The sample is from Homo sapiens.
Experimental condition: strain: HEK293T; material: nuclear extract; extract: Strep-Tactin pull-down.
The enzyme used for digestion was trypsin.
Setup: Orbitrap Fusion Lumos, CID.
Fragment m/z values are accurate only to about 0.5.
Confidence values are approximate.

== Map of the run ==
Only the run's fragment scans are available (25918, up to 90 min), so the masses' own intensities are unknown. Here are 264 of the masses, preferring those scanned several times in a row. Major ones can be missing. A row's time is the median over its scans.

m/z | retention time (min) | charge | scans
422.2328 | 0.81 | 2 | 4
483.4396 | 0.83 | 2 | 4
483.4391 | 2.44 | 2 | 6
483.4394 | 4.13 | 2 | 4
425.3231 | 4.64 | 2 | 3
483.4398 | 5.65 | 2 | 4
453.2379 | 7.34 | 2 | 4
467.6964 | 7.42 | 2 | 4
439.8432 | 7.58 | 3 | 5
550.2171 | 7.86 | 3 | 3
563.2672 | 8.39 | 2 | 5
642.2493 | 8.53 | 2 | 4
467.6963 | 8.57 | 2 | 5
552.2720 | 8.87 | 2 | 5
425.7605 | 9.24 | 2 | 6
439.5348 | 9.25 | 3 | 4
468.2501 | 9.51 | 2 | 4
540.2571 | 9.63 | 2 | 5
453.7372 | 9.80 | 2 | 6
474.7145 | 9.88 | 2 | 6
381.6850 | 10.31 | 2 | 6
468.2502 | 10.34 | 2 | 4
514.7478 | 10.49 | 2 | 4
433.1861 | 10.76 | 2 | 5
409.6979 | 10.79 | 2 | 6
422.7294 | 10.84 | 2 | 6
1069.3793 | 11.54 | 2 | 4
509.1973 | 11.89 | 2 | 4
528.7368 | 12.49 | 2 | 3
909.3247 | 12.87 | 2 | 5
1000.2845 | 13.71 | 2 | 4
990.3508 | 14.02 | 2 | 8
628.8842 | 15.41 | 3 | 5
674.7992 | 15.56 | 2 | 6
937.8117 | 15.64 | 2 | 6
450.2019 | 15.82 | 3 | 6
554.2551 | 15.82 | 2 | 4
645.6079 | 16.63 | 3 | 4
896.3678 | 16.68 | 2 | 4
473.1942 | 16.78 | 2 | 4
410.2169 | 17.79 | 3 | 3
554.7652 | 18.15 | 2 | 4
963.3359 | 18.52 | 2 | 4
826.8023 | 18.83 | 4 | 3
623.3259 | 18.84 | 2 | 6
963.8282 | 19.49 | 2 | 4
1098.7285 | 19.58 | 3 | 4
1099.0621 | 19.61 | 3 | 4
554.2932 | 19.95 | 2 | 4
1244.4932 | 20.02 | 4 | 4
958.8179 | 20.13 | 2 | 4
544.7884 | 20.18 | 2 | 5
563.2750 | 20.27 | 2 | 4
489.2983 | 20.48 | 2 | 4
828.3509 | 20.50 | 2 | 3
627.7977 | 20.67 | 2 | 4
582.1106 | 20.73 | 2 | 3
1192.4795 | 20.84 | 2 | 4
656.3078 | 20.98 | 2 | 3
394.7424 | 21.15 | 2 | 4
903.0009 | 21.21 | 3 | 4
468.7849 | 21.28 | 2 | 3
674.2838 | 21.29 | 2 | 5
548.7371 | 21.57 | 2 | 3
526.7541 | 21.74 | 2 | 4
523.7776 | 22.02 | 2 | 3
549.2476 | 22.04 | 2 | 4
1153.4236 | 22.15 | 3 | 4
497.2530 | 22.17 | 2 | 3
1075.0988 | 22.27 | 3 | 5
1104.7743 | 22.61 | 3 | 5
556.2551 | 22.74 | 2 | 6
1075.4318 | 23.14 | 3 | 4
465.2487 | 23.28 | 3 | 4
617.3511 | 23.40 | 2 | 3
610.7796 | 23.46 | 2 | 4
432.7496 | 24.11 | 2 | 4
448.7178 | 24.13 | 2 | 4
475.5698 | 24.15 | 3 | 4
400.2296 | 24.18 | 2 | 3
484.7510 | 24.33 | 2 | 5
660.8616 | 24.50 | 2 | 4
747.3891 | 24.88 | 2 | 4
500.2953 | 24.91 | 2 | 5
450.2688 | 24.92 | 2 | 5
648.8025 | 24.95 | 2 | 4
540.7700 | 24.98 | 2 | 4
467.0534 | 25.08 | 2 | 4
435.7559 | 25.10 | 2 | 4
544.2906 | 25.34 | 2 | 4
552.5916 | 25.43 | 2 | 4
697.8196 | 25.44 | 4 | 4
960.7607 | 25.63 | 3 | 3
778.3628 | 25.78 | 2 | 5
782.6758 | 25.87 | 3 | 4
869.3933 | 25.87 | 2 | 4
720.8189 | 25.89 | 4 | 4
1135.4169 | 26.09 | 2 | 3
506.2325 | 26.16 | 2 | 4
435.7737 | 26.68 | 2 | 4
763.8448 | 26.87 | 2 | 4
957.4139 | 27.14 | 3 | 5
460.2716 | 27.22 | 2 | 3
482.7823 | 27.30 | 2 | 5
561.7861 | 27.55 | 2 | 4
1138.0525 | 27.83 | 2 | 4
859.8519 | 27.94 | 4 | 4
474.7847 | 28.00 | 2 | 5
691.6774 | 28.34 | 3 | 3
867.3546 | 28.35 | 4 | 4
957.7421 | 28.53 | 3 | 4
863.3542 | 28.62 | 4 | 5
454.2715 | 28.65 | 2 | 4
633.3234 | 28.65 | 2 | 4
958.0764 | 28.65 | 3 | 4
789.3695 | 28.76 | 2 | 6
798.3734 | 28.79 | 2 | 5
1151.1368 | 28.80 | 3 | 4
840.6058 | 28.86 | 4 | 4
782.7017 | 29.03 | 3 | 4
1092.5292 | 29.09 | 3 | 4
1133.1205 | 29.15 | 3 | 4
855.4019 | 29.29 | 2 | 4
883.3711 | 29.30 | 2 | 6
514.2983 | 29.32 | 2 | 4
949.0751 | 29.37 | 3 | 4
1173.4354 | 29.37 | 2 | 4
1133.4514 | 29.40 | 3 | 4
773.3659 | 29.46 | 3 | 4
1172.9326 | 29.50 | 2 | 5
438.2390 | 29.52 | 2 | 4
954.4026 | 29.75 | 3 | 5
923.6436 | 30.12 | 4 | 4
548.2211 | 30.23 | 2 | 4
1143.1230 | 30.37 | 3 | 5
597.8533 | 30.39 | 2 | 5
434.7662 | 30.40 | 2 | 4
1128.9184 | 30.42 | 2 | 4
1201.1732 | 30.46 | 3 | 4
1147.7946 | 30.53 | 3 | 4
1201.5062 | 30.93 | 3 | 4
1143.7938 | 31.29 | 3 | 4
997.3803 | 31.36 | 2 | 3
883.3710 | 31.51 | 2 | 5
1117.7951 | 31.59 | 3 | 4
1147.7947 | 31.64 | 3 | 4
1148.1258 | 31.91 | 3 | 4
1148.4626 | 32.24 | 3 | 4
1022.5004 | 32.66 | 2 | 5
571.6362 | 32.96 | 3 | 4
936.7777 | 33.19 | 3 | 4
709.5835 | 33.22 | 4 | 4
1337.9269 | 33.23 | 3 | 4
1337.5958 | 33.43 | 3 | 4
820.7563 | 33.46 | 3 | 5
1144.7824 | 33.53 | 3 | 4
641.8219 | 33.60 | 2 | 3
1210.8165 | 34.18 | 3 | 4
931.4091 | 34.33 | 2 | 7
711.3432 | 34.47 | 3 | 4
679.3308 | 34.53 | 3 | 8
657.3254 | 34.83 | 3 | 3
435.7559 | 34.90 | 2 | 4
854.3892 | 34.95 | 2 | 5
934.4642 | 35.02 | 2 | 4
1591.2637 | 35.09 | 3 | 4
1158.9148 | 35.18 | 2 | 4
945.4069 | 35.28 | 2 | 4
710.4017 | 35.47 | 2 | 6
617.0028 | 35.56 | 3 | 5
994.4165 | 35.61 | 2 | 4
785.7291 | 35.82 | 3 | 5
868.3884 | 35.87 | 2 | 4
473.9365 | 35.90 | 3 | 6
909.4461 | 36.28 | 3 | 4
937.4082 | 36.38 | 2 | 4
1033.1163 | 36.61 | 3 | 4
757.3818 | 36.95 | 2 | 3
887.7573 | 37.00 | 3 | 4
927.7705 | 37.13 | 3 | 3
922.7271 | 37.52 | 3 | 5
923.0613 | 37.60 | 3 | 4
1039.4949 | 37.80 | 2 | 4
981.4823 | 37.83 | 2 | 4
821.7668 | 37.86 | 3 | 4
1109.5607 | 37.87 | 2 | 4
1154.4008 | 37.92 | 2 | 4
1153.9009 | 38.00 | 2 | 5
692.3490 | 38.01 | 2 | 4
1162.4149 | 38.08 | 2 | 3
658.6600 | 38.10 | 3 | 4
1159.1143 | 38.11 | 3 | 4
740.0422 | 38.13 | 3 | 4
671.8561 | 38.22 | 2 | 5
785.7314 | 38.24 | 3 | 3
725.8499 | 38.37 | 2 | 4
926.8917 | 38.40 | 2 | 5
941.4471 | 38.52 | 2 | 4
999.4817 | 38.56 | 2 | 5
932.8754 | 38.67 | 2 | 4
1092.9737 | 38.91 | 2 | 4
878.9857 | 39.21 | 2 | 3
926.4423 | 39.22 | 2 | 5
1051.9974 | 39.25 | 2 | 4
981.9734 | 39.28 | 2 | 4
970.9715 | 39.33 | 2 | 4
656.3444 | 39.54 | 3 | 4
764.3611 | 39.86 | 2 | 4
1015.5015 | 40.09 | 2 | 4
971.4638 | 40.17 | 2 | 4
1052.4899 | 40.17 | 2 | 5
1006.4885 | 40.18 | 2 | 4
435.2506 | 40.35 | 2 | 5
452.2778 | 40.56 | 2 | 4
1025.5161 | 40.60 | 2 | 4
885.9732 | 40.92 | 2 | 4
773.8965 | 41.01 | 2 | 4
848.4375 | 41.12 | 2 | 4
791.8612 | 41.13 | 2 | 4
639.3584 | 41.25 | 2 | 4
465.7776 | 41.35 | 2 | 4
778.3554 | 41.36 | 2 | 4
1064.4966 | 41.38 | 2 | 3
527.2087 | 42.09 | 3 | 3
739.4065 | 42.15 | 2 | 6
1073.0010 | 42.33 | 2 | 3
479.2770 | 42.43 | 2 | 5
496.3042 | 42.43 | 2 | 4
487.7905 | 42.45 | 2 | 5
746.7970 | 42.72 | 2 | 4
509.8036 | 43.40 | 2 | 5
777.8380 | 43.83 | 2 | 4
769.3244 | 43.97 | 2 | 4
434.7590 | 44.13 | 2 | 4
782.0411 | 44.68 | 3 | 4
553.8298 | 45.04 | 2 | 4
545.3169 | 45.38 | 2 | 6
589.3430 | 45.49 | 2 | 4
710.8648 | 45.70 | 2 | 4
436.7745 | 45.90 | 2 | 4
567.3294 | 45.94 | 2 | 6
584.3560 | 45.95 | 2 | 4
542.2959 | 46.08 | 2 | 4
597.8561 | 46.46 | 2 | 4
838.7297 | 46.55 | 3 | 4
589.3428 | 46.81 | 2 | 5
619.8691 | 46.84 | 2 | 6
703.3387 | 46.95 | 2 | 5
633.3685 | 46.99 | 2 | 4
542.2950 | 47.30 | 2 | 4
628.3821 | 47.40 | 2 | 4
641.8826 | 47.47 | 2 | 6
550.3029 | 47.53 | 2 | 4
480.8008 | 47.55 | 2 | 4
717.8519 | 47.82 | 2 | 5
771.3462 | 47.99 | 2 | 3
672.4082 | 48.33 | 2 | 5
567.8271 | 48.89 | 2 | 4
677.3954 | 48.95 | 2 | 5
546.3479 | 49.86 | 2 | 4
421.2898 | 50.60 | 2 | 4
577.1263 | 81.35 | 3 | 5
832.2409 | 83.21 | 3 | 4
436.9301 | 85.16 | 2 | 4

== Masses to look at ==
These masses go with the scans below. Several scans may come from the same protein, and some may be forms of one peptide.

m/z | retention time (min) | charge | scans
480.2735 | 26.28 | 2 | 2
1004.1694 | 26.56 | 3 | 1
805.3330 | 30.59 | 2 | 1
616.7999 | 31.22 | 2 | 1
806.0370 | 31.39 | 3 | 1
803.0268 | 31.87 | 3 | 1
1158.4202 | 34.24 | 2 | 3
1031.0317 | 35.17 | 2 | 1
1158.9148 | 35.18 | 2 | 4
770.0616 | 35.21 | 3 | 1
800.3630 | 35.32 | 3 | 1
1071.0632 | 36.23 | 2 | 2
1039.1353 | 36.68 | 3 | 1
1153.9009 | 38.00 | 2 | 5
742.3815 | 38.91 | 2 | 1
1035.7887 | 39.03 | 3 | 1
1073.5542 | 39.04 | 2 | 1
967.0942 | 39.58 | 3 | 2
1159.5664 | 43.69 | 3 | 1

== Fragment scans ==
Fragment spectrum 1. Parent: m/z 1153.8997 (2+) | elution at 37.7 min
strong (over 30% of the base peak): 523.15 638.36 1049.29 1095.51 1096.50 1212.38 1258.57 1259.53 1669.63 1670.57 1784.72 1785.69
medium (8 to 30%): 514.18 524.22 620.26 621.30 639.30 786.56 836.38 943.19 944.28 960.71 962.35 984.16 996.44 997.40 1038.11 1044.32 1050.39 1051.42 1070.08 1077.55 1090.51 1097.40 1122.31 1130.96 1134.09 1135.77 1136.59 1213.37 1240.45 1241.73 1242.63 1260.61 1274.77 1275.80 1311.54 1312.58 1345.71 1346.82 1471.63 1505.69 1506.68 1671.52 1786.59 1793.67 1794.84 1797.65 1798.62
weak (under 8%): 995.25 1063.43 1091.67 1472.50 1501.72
Peptide matches:
- TTC[Carbamidomethyl]FQPTC[Carbamidomethyl]VYSC[Carbamidomethyl]C[Trioxidation]QPSC[Carbamidomethyl]C[Carbamidomethyl] 90%
Explained peaks:
523.15,y4
524.22,y4 isotope
620.26,b5-H2O
638.36,b5
639.30,b5 isotope
836.38,b7
962.35,y7
996.44,b8
997.40,b8 isotope
1049.29,y8
1050.39,y8 isotope
1077.55,b9-H2O
1095.51,b9
1096.50,b9 isotope
1212.38,y9
1213.37,y9 isotope
1258.57,b10
1259.53,b10 isotope
1311.54,y10
1312.58,y10 isotope
1345.71,b11
1346.82,b11 isotope
1471.63,y11
1472.50,y11 isotope
1505.69,b12
1506.68,b12 isotope
1669.63,y13
1670.57,y13 isotope
1784.72,b14
1785.69,b14 isotope
1797.65,y14
1798.62,y14 isotope

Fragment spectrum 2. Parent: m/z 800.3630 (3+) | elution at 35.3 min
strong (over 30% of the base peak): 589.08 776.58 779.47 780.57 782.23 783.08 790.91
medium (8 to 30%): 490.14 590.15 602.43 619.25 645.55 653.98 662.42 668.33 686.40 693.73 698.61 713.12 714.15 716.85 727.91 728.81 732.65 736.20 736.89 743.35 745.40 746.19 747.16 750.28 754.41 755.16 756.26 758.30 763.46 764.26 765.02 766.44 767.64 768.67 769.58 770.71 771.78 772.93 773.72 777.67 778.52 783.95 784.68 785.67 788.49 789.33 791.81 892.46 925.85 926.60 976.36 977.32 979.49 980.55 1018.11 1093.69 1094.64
Peptide matches:
- [Gln->pyro-Glu]-QAQHTLKDC[Carbamidomethyl]LQNSLC[Carbamidomethyl]EAEDR 99%
Explained peaks:
619.25,y5
653.98,b11^2+
662.42,b6
779.47,y6
892.46,y7
979.49,y8
980.55,y8 isotope
1093.69,y9
1094.64,y9 isotope

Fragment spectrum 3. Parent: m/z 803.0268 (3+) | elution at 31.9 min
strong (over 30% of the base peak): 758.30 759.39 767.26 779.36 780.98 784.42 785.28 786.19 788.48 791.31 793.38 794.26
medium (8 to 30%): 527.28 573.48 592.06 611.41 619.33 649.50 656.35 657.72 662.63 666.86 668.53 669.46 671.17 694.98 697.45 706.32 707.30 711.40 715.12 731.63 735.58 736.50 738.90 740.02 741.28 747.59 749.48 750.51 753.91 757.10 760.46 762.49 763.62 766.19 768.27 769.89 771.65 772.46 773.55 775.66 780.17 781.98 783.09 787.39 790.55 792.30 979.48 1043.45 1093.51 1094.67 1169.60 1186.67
Peptide matches:
- QAQHTLKDC[Trioxidation]LQNSLC[Carbamidomethyl]EAEDR 35%
- another sequence or form 65%
Explained peaks:
611.41,y10^2+
619.33,y5
715.12,b12^2+
758.30,b13^2+
779.36,y6
780.17,y6 isotope
979.48,y8
1093.51,y9
1094.67,y9 isotope
1186.67,b10

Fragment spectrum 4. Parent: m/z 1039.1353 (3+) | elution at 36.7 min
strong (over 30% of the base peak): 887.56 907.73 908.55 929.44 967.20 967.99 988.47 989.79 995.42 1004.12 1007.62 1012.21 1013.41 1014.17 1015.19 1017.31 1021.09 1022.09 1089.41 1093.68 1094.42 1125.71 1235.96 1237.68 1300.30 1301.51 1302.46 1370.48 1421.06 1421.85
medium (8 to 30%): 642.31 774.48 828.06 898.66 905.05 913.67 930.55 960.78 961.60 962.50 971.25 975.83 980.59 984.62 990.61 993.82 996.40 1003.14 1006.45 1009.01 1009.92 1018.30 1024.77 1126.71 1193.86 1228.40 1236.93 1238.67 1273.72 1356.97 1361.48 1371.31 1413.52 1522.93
Peptide matches:
- SKC[Carbamidomethyl]HESTVC[Carbamidomethyl]PDYQSYFHTIEELQQK picked at isotope +1 60%
- SKC[Carbamidomethyl]HESTVC[Carbamidomethyl]PDYQ[Deamidated]SYFHTIEELQQK 25%
- another sequence or form 15%
The 1 Da shift has two readings: isotope or deamidation.
Explained peaks (first sequence):
642.31,b5
774.48,y6
887.56,y7
905.05,b22^3+
907.73,y14^2+
929.44,b8
930.55,b8 isotope
967.20,y23^3+
988.47,y8
995.42,b16^2+
1009.92,y24^3+
1013.41,y16^2+
1089.41,b9
1093.68,y17^2+
1125.71,y9
1126.71,y9 isotope
1193.86,y19^2+
1235.96,b20^2+
1300.30,b21^2+
1301.51,b11 or y21^2+
1356.97,b22^2+
1370.48,y22^2+
1421.06,b23^2+
1522.93,y12

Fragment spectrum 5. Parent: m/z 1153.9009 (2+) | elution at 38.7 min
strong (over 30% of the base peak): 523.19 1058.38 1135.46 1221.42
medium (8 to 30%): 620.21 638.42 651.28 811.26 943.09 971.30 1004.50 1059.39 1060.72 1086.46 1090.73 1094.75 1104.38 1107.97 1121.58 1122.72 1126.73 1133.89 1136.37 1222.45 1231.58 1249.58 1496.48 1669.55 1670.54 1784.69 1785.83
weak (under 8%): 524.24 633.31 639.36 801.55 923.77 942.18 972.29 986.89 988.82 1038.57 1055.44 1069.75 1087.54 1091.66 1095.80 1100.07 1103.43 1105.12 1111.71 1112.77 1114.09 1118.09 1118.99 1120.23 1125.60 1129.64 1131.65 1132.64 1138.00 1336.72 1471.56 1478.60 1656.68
Same precursor as scan 1. A modification may sit on another residue here, which would move the fragments between the two sites. Shared peaks include that scan's b5, b14, y4, y11 and y13.
Peptide matches:
- TTC[Carbamidomethyl]FQPTC[Trioxidation]VYSC[Carbamidomethyl]C[Carbamidomethyl]QPSC[Carbamidomethyl]C[Carbamidomethyl] 85%
- another sequence or form 15%
Explained peaks:
523.19,y4
524.24,y4 isotope
620.21,b5-H2O
633.31,y5-H2O
638.42,b5
639.36,b5 isotope
651.28,y5
811.26,y6
971.30,y7
972.29,y7 isotope
1058.38,y8
1059.39,y8 isotope
1086.46,b9
1087.54,b9 isotope
1221.42,y9
1222.45,y9 isotope
1231.58,b10-H2O
1249.58,b10
1336.72,b11
1471.56,y11
1478.60,b12-H2O
1496.48,b12
1656.68,b13
1669.55,y13
1670.54,y13 isotope
1784.69,b14
1785.83,b14 isotope

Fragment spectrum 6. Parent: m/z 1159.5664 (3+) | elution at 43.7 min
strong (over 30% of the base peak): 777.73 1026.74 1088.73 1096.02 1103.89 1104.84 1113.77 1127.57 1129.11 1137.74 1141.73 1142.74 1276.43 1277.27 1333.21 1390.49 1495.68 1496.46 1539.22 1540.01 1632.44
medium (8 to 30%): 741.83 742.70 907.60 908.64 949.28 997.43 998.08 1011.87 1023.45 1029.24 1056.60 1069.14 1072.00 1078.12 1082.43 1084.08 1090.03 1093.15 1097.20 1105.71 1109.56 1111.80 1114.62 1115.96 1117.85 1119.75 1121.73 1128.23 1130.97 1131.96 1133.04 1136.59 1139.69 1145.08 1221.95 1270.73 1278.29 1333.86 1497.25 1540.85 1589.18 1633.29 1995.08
Peptide matches:
- NVSVSPIDIGC[Carbamidomethyl]QPGAEAN[Deamidated]IAPM[Oxidation]C[Carbamidomethyl]LLANVAHANR 20%
- NVSVSPIDIGC[Carbamidomethyl]QPGAEANIAPM[Oxidation]C[Carbamidomethyl]LLAN[Deamidated]VAHANR 20%
- NVSVSPIDIGC[Carbamidomethyl]QPGAEANIAPM[Oxidation]C[Carbamidomethyl]LLANVAHAN[Deamidated]R 15%
- NVSVSPIDIGC[Carbamidomethyl]Q[Deamidated]PGAEANIAPM[Oxidation]C[Carbamidomethyl]LLANVAHANR 15%
- another sequence or form 30%
Positional isomers that this scan does not fully resolve.
Explained peaks (first sequence):
741.83,y13^2+
777.73,y14^2+
907.60,b9-H2O
998.08,b20^2+
1026.74,y29^3+ or y19^2+
1088.73,y31^3+
1103.89,y21^2+
1121.73,y32^3+
1270.73,b12
1276.43,y24^2+
1333.21,y25^2+
1390.49,y26^2+
1495.68,b15 or y28^2+
1539.22,y29^2+
1589.18,y30^2+
1632.44,y31^2+
1995.08,b20

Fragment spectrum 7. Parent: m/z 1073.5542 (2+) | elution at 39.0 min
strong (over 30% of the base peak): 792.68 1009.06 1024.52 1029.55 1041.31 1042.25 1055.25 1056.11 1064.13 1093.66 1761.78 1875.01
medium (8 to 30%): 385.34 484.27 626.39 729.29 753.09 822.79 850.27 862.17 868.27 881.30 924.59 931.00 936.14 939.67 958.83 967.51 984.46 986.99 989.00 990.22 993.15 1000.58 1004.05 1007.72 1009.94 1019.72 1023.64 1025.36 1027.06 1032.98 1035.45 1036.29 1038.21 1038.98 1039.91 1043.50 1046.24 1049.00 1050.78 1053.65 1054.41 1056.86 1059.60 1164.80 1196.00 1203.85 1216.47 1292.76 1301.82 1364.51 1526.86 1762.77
Peptide matches:
- NLALC[Trioxidation]PANHAPLQEAAVIPR 85%
- another sequence or form 15%
Explained peaks:
385.34,y3
484.27,y4
626.39,y6
792.68,y15^2+
868.27,y16^2+
924.59,y17^2+
1007.72,y19-H2O^2+
1035.45,b10-H2O
1053.65,b10
1064.13,p-H2O^2+
1093.66,y10
1164.80,y11
1301.82,y12
1761.78,b17
1762.77,b17 isotope
1875.01,b18

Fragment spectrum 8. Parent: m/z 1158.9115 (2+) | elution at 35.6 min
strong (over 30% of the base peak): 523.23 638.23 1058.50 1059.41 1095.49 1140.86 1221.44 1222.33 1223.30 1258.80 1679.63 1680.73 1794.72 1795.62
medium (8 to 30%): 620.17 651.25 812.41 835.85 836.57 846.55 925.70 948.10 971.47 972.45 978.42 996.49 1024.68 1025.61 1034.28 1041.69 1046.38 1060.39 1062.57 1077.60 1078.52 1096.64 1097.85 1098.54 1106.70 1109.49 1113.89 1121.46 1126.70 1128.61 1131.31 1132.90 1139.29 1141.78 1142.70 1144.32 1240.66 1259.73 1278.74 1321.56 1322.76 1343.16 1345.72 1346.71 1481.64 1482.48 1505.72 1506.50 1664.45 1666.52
Against scan 5, this peptide measures about 10.02 Da heavier. Shared peaks include scan 5's b5 and y4. Moved by the same mass: that scan's b14 to 1794.72, y11 to 1481.64, y13 to 1679.63.
Peptide matches:
- TTC[Carbamidomethyl]FQPTC[Carbamidomethyl]VYSC[Carbamidomethyl]C[Carbamidomethyl]Q[Deamidated]PSC[Carbamidomethyl]C[Carbamidomethyl] 70%
- another sequence or form 30%
Explained peaks:
523.23,y4
638.23,b5
812.41,y6
836.57,b7
978.42,b8-H2O
996.49,b8
1059.41,y8
1060.39,y8 isotope
1077.60,b9-H2O
1078.52,b9-NH3
1095.49,b9
1096.64,b9 isotope
1222.33,y9
1223.30,y9 isotope
1240.66,b10-H2O
1321.56,y10
1345.72,b11
1481.64,y11
1482.48,y11 isotope
1505.72,b12
1679.63,y13
1680.73,y13 isotope
1794.72,b14
1795.62,b14 isotope

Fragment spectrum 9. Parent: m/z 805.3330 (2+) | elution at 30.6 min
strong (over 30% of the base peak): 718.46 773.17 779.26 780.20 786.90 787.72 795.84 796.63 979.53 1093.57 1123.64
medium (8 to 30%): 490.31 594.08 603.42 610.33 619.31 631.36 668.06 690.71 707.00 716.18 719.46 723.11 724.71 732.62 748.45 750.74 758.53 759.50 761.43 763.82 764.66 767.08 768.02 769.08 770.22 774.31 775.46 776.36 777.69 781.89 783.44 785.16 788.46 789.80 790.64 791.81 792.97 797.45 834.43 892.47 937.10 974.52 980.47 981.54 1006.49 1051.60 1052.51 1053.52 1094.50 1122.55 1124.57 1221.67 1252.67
Compared with scan 2, this peptide measures about 789.42 Da lighter. The peaks in common include scan 2's y5, y6, y7, y8 and y9.
Peptide matches:
- DC[Carbamidomethyl]LQNSLC[Carbamidomethyl]EAEDR 99%
Explained peaks:
490.31,y4
603.42,a5
619.31,y5
631.36,b5
668.06,y11^2+
718.46,b6
719.46,b6 isotope
761.43,y6-H2O
779.26,y6
780.20,y6 isotope
796.63,p-H2O^2+
892.47,y7
979.53,y8
980.47,y8 isotope
1093.57,y9
1094.50,y9 isotope
1221.67,y10

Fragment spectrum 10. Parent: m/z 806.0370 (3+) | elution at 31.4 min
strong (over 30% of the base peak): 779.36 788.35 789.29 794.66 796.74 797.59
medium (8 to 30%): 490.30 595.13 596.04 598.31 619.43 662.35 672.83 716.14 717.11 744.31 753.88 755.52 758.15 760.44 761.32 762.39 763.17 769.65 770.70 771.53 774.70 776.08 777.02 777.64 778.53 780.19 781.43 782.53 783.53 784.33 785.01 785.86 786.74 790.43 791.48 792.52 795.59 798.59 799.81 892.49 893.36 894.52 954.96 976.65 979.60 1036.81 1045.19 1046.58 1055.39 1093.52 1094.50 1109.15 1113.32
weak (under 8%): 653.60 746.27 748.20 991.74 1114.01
Relative to scan 2, this peptide measures about 17.02 Da heavier. Recurring here: that scan's y5, y6, y7, y8 and y9.
Peptide matches:
- QAQHTLKDC[Carbamidomethyl]LQNSLC[Carbamidomethyl]EAEDR 99%
Explained peaks:
490.30,y4
598.31,b10^2+
619.43,y5
653.60,b11-H2O^2+
662.35,b11^2+ or b6-NH3
763.17,b13^2+
779.36,y6
780.19,y6 isotope
892.49,y7
893.36,y7 isotope
976.65,y16^2+
979.60,y8
1045.19,y17^2+
1093.52,y9
1094.50,y9 isotope
1109.15,y18^2+

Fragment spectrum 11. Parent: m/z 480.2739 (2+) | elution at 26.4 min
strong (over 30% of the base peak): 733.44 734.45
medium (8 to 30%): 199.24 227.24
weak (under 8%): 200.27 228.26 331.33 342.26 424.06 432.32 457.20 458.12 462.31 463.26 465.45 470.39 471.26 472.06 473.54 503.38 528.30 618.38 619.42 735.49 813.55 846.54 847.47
Peptide matches:
- LLDDATLAK 99%
Explained peaks:
199.24,a2
227.24,b2
331.33,y3
342.26,b3
432.32,y4
457.20,b4
471.26,p-H2O^2+
503.38,y5
528.30,b5
618.38,y6
619.42,y6 isotope
733.44,y7
734.45,y7 isotope
813.55,b8
846.54,y8
847.47,y8 isotope

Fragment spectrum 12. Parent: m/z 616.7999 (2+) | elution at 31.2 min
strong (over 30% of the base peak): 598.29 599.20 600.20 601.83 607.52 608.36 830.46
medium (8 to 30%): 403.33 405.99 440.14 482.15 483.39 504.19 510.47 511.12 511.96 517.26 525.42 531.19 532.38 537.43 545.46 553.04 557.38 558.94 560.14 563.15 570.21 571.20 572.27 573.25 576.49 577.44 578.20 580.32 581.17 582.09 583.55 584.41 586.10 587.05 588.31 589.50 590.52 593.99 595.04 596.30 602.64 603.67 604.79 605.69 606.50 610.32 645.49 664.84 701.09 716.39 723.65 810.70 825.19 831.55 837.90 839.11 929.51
Peptide matches:
- [Acetyl]-C[Carbamidomethyl]TVNALEVER 70%
- another sequence or form 30%
Explained peaks:
403.33,y3 or b3
517.26,b4
532.38,y4
588.31,b5
607.52,p-H2O^2+
645.49,y5
716.39,y6
830.46,y7
831.55,y7 isotope
929.51,b8 or y8

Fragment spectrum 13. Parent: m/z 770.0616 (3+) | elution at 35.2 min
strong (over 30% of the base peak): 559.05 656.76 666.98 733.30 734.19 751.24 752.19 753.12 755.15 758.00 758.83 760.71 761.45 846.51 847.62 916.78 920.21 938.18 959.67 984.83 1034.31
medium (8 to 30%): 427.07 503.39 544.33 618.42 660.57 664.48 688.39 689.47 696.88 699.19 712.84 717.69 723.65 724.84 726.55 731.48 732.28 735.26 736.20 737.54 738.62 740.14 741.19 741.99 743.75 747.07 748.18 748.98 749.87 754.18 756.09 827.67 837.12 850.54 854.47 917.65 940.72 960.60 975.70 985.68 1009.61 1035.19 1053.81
Compared with scan 11, this peptide measures about 1348.63 Da heavier. Recurring here: that scan's y5, y6, y7 and y8.
Peptide matches:
- QLVEADKC[Trioxidation]GTQKLLDDATLAK 75%
- another sequence or form 25%
Explained peaks:
503.39,y5
544.33,y10^2+
618.42,y6
733.30,y7
846.51,y8
847.62,y8 isotope
920.21,y17^2+
959.67,y9
960.60,y9 isotope
984.83,y18^2+
1034.31,y19^2+

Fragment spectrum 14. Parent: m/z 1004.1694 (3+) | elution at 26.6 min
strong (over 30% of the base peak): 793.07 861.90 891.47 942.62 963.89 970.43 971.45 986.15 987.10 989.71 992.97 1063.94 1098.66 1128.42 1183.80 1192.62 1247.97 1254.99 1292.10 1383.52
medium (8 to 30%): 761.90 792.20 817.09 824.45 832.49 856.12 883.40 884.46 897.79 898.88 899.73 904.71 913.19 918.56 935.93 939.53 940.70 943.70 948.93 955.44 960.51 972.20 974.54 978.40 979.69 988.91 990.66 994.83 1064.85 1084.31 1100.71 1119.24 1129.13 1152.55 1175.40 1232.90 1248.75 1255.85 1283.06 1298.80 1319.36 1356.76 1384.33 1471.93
Peptide matches:
- ADLEAQQESLKEEQLSLKSNHEQEVK 99%
Explained peaks:
883.40,y7
904.71,y23^3+
963.89,y16^2+
970.43,y8
971.45,y8 isotope
1063.94,y18^2+
1098.66,y9
1128.42,y19^2+
1254.99,b22^2+
1292.10,y22^2+
1298.80,y11
1383.52,b24^2+

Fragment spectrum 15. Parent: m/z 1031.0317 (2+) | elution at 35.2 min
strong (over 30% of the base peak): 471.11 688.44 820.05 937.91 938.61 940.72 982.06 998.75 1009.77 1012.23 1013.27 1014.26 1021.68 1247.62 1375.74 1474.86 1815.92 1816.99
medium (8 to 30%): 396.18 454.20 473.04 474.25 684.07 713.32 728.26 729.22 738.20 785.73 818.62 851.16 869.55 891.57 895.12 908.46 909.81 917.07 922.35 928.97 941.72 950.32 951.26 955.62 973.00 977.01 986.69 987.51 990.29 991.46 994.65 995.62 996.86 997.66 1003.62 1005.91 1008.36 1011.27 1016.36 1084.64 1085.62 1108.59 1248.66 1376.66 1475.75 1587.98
Peptide matches:
- ADLERQNQEYQVLLDVK 99%
Explained peaks:
688.44,b11^2+
713.32,b6
738.20,b12^2+
851.16,b14^2+
955.62,b8
995.62,y16^2+
1021.68,p-H2O^2+
1084.64,b9
1085.62,b9 isotope
1247.62,b10
1248.66,b10 isotope
1375.74,b11
1376.66,b11 isotope
1474.86,b12
1475.75,b12 isotope
1587.98,b13
1815.92,b15
1816.99,b15 isotope

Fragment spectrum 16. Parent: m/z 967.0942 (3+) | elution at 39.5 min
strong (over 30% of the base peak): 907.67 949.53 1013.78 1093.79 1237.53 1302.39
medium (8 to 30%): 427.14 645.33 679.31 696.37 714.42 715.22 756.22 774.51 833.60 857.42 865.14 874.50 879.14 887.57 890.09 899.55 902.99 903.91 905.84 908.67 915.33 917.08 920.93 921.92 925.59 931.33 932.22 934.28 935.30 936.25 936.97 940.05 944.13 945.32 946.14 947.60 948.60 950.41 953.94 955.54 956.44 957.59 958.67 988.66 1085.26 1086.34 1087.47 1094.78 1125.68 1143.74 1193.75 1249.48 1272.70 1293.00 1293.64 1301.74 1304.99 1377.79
Peptide matches:
- C[Carbamidomethyl]HESTVC[Carbamidomethyl]PDYQSYFHTIEELQQK 99%
Explained peaks:
427.14,b3
645.33,y5
696.37,b6-H2O
714.42,b6
774.51,y6
874.50,b7
887.57,y7
907.67,y14^2+
947.60,b15-H2O^2+
988.66,y8
1013.78,y16^2+
1093.79,y17^2+
1125.68,y9
1193.75,y19^2+
1237.53,y20^2+
1249.48,b10 or b20^2+
1272.70,y10
1301.74,y21^2+

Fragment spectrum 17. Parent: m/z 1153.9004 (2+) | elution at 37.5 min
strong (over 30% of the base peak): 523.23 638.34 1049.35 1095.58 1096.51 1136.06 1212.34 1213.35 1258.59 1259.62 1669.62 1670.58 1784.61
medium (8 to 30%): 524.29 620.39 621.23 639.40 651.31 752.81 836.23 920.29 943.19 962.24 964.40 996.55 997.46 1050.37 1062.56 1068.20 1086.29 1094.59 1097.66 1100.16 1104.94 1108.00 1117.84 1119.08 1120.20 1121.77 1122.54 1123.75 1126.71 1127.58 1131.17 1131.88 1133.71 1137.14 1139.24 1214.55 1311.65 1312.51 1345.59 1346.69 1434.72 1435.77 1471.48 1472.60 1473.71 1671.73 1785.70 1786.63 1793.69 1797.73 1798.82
The same precursor as scan 5. A modification may sit on another residue here, which would move the fragments between the two sites. Shared peaks include scan 5's b5, b14, y4, y5, y11 and y13.
Peptide matches:
- TTC[Carbamidomethyl]FQPTC[Carbamidomethyl]VYSC[Trioxidation]C[Carbamidomethyl]QPSC[Carbamidomethyl]C[Carbamidomethyl] 90%
Explained peaks:
523.23,y4
524.29,y4 isotope
620.39,b5-H2O
638.34,b5
639.40,b5 isotope
651.31,y5
962.24,y7
996.55,b8
997.46,b8 isotope
1049.35,y8
1050.37,y8 isotope
1095.58,b9
1096.51,b9 isotope
1212.34,y9
1213.35,y9 isotope
1258.59,b10
1259.62,b10 isotope
1345.59,b11
1346.69,b11 isotope
1471.48,y11
1472.60,y11 isotope
1669.62,y13
1670.58,y13 isotope
1784.61,b14
1785.70,b14 isotope
1797.73,y14
1798.82,y14 isotope

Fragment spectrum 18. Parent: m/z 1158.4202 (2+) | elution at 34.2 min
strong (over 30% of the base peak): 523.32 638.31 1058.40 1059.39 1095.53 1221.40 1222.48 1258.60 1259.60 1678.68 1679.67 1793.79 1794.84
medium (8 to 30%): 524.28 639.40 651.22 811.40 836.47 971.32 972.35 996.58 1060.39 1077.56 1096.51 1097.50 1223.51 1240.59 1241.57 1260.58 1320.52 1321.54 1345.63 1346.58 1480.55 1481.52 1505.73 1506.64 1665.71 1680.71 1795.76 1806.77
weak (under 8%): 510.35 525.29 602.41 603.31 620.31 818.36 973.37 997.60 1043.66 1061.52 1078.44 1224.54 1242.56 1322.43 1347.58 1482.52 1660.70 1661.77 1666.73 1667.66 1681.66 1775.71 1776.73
Relative to scan 5, this peptide measures about 9.04 Da heavier. Recurring here: that scan's b5, y4, y5, y6, y7, y8 and y9. Shifted by that mass: that scan's b9 to 1095.53, b10 to 1258.60, b11 to 1345.63, b12 to 1505.73, b13 to 1665.71.
Peptide matches:
- TTC[Carbamidomethyl]FQPTC[Carbamidomethyl]VYSC[Carbamidomethyl]C[Carbamidomethyl]QPSC[Carbamidomethyl]C[Carbamidomethyl] 99%
Explained peaks:
510.35,b4
523.32,y4
524.28,y4 isotope
620.31,b5-H2O
638.31,b5
639.40,b5 isotope
651.22,y5
811.40,y6
818.36,b7-H2O
836.47,b7
971.32,y7
972.35,y7 isotope
996.58,b8
997.60,b8 isotope
1058.40,y8
1059.39,y8 isotope
1077.56,b9-H2O
1095.53,b9
1096.51,b9 isotope
1221.40,y9
1222.48,y9 isotope
1240.59,b10-H2O
1258.60,b10
1259.60,b10 isotope
1320.52,y10
1321.54,y10 isotope
1345.63,b11
1346.58,b11 isotope
1480.55,y11
1481.52,y11 isotope
1505.73,b12
1506.64,b12 isotope
1660.70,y13-H2O
1661.77,y13-H2O isotope
1665.71,b13
1666.73,b13 isotope
1678.68,y13
1679.67,y13 isotope
1775.71,b14-H2O
1793.79,b14
1794.84,b14 isotope
1806.77,y14

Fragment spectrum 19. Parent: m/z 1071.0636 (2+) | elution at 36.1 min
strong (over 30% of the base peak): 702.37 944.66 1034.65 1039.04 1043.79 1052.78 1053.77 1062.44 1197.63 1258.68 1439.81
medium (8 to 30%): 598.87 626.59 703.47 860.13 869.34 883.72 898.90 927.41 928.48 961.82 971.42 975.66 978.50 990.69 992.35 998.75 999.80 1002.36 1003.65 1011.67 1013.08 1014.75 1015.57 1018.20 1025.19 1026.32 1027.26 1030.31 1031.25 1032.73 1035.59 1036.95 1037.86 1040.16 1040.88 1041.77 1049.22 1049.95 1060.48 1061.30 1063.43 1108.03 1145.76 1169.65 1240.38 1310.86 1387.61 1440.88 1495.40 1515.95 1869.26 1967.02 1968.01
Peptide matches:
- VRQLEQENAELEATLLER 90%
Explained peaks:
626.59,b5
702.37,y6
703.47,y6 isotope
883.72,b7
944.66,y8
1062.44,p-H2O^2+
1197.63,b10
1258.68,y11
1310.86,b11
1387.61,y12
1439.81,b12
1440.88,b12 isotope
1515.95,y13
1967.02,b17

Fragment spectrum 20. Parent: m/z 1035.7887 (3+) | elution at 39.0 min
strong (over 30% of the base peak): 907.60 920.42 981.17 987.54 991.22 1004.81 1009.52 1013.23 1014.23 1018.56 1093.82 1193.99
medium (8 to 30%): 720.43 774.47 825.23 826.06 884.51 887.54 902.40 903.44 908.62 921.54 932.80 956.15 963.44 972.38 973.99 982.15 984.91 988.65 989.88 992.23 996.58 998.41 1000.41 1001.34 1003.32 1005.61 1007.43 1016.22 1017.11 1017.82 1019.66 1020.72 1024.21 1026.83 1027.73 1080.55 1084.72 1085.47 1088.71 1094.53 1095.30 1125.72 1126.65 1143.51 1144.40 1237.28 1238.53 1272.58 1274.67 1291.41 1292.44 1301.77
Compared with scan 16, this peptide measures about 206.08 Da heavier. Recurring here: that scan's y7, y9, y10, y14^2+, y17^2+, y19^2+, y20^2+ and y21^2+. Shifted by that mass: scan 16's b6 to 920.42 (b8 here), b7 to 1080.55 (b9 here).
Peptide matches:
- SKC[Trioxidation]HESTVC[Carbamidomethyl]PDYQSYFHTIEELQQK 80%
- another sequence or form 20%
Explained peaks:
720.43,b6
774.47,y6
826.06,y13^2+
887.54,y7
907.60,y14^2+
920.42,b8
921.54,b8 isotope
987.54,b24^3+
991.22,b16^2+
1080.55,b9
1093.82,y17^2+
1125.72,y9
1126.65,y9 isotope
1193.99,y19^2+
1237.28,y20^2+
1272.58,y10
1292.44,b11
1301.77,y21^2+

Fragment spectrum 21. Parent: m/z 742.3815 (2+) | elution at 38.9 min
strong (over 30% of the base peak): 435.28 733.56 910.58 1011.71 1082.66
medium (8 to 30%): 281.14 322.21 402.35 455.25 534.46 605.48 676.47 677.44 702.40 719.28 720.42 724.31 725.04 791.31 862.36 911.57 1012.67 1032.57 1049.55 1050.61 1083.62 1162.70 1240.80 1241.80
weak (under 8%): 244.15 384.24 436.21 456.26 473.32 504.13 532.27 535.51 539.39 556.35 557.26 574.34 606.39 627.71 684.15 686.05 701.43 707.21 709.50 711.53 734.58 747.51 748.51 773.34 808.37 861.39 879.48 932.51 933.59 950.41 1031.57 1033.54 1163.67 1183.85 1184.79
Peptide matches:
- NEGTATYAAAVLFR 99%
Explained peaks:
244.15,b2
322.21,y2
384.24,b4-H2O
402.35,b4
435.28,y3
436.21,y3 isotope
455.25,b5-H2O
473.32,b5
534.46,y4
535.51,y4 isotope
556.35,b6-H2O
557.26,b6-NH3
574.34,b6
605.48,y5
606.39,y5 isotope
676.47,y6
677.44,y6 isotope
733.56,p-H2O^2+
747.51,y7
791.31,b8-NH3
808.37,b8
861.39,b9-H2O
862.36,b9-NH3
879.48,b9
910.58,y8
911.57,y8 isotope
932.51,b10-H2O
933.59,b10-NH3
950.41,b10
1011.71,y9
1012.67,y9 isotope
1031.57,b11-H2O
1032.57,b11-NH3
1033.54,b11-NH3 isotope
1049.55,b11
1050.61,b11 isotope
1082.66,y10
1083.62,y10 isotope
1162.70,b12
1163.67,b12 isotope
1183.85,y11
1184.79,y11 isotope
1240.80,y12
1241.80,y12 isotope

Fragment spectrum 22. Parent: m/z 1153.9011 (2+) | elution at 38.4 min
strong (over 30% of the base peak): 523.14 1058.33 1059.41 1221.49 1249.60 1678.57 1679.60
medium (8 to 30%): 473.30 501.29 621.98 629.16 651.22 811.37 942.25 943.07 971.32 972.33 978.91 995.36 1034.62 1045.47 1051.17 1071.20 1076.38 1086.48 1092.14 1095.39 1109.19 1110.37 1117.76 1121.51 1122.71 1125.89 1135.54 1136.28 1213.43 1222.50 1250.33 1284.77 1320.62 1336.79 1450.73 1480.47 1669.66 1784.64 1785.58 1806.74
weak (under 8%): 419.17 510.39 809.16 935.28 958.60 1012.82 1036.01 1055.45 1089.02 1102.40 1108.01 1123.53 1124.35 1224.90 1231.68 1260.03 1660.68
Same precursor as scan 5 and at about the same time. A modification may sit on another residue here, which would move the fragments between the two sites. Shared peaks include that scan's b11, b14, y4, y5, y6, y7, y8 and y9.
Peptide matches:
- TTC[Trioxidation]FQPTC[Carbamidomethyl]VYSC[Carbamidomethyl]C[Carbamidomethyl]QPSC[Carbamidomethyl]C[Carbamidomethyl] 85%
- another sequence or form 15%
Explained peaks:
473.30,a4
501.29,b4
523.14,y4
629.16,b5
651.22,y5
809.16,b7-H2O
811.37,y6
971.32,y7
972.33,y7 isotope
1058.33,y8
1059.41,y8 isotope
1086.48,b9
1221.49,y9
1222.50,y9 isotope
1231.68,b10-H2O
1249.60,b10
1320.62,y10
1336.79,b11
1480.47,y11
1660.68,y13-H2O
1678.57,y13
1679.60,y13 isotope
1784.64,b14
1785.58,b14 isotope
1806.74,y14

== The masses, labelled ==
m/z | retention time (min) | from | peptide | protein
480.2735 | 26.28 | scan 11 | LLDDATLAK | KRT38 (or a close relative), a contaminant
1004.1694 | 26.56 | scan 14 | ADLEAQQESLKEEQLSLKSNHEQEVK | KRT38 (or a close relative), a contaminant
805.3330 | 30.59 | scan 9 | DC[Carbamidomethyl]LQNSLC[Carbamidomethyl]EAEDR | KRT38 (or a close relative), a contaminant
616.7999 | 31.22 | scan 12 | [Acetyl]-C[Carbamidomethyl]TVNALEVER (uncertain) | KRT38 (or a close relative), a contaminant, if the peptide is right
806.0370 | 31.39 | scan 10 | QAQHTLKDC[Carbamidomethyl]LQNSLC[Carbamidomethyl]EAEDR | KRT38 (or a close relative), a contaminant
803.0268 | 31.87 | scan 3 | QAQHTLKDC[Trioxidation]LQNSLC[Carbamidomethyl]EAEDR (only a guess) | KRT38 (or a close relative), a contaminant, if the peptide is right
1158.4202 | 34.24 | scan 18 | TTC[Carbamidomethyl]FQPTC[Carbamidomethyl]VYSC[Carbamidomethyl]C[Carbamidomethyl]QPSC[Carbamidomethyl]C[Carbamidomethyl] | KRTAP9-3 (or a close relative), a contaminant
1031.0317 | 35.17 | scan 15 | ADLERQNQEYQVLLDVK | KRT38 (or a close relative), a contaminant
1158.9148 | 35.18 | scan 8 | TTC[Carbamidomethyl]FQPTC[Carbamidomethyl]VYSC[Carbamidomethyl]C[Carbamidomethyl]Q[Deamidated]PSC[Carbamidomethyl]C[Carbamidomethyl] (uncertain) | KRTAP9-3 (or a close relative), a contaminant, if the peptide is right
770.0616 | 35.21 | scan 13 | QLVEADKC[Trioxidation]GTQKLLDDATLAK (uncertain) | KRT38 (or a close relative), a contaminant, if the peptide is right
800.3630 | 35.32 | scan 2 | [Gln->pyro-Glu]-QAQHTLKDC[Carbamidomethyl]LQNSLC[Carbamidomethyl]EAEDR | KRT38 (or a close relative), a contaminant
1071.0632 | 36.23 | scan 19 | VRQLEQENAELEATLLER | KRT38 (or a close relative), a contaminant
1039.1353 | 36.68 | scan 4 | SKC[Carbamidomethyl]HESTVC[Carbamidomethyl]PDYQSYFHTIEELQQK picked at isotope +1 (uncertain) | KRT38 (or a close relative), a contaminant
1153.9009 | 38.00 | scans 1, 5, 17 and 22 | TTC[Carbamidomethyl]FQPTC[Carbamidomethyl]VYSC[Trioxidation]C[Carbamidomethyl]QPSC[Carbamidomethyl]C[Carbamidomethyl] | KRTAP9-3 (or a close relative), a contaminant
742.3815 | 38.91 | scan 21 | NEGTATYAAAVLFR | JUP
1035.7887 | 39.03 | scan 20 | SKC[Trioxidation]HESTVC[Carbamidomethyl]PDYQSYFHTIEELQQK (uncertain) | KRT38 (or a close relative), a contaminant, if the peptide is right
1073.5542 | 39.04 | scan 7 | NLALC[Trioxidation]PANHAPLQEAAVIPR | JUP
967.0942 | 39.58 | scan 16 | C[Carbamidomethyl]HESTVC[Carbamidomethyl]PDYQSYFHTIEELQQK | KRT38 (or a close relative), a contaminant
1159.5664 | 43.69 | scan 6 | NVSVSPIDIGC[Carbamidomethyl]QPGAEAN[Deamidated]IAPM[Oxidation]C[Carbamidomethyl]LLANVAHANR (only a guess) | KRT38 (or a close relative), a contaminant, if the peptide is right

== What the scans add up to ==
- Scans 2, 4, 9, 10, 11, 14, 15, 16 and 19: 8 peptides of Keratin, type I cuticular Ha8 (KRT38, O76015), a common contaminant. These scans cover residues 122-164, 213-247, 335-354 and 378-394 of its 456 residues. 5 of the peptides could also come from a close relative. Scans 3, 6, 12, 13 and 20 may belong here too.
- Scans 7 and 21: 2 peptides of Junction plakoglobin (JUP, P14923). These scans cover residues 507-526 and 638-651 of its 745 residues.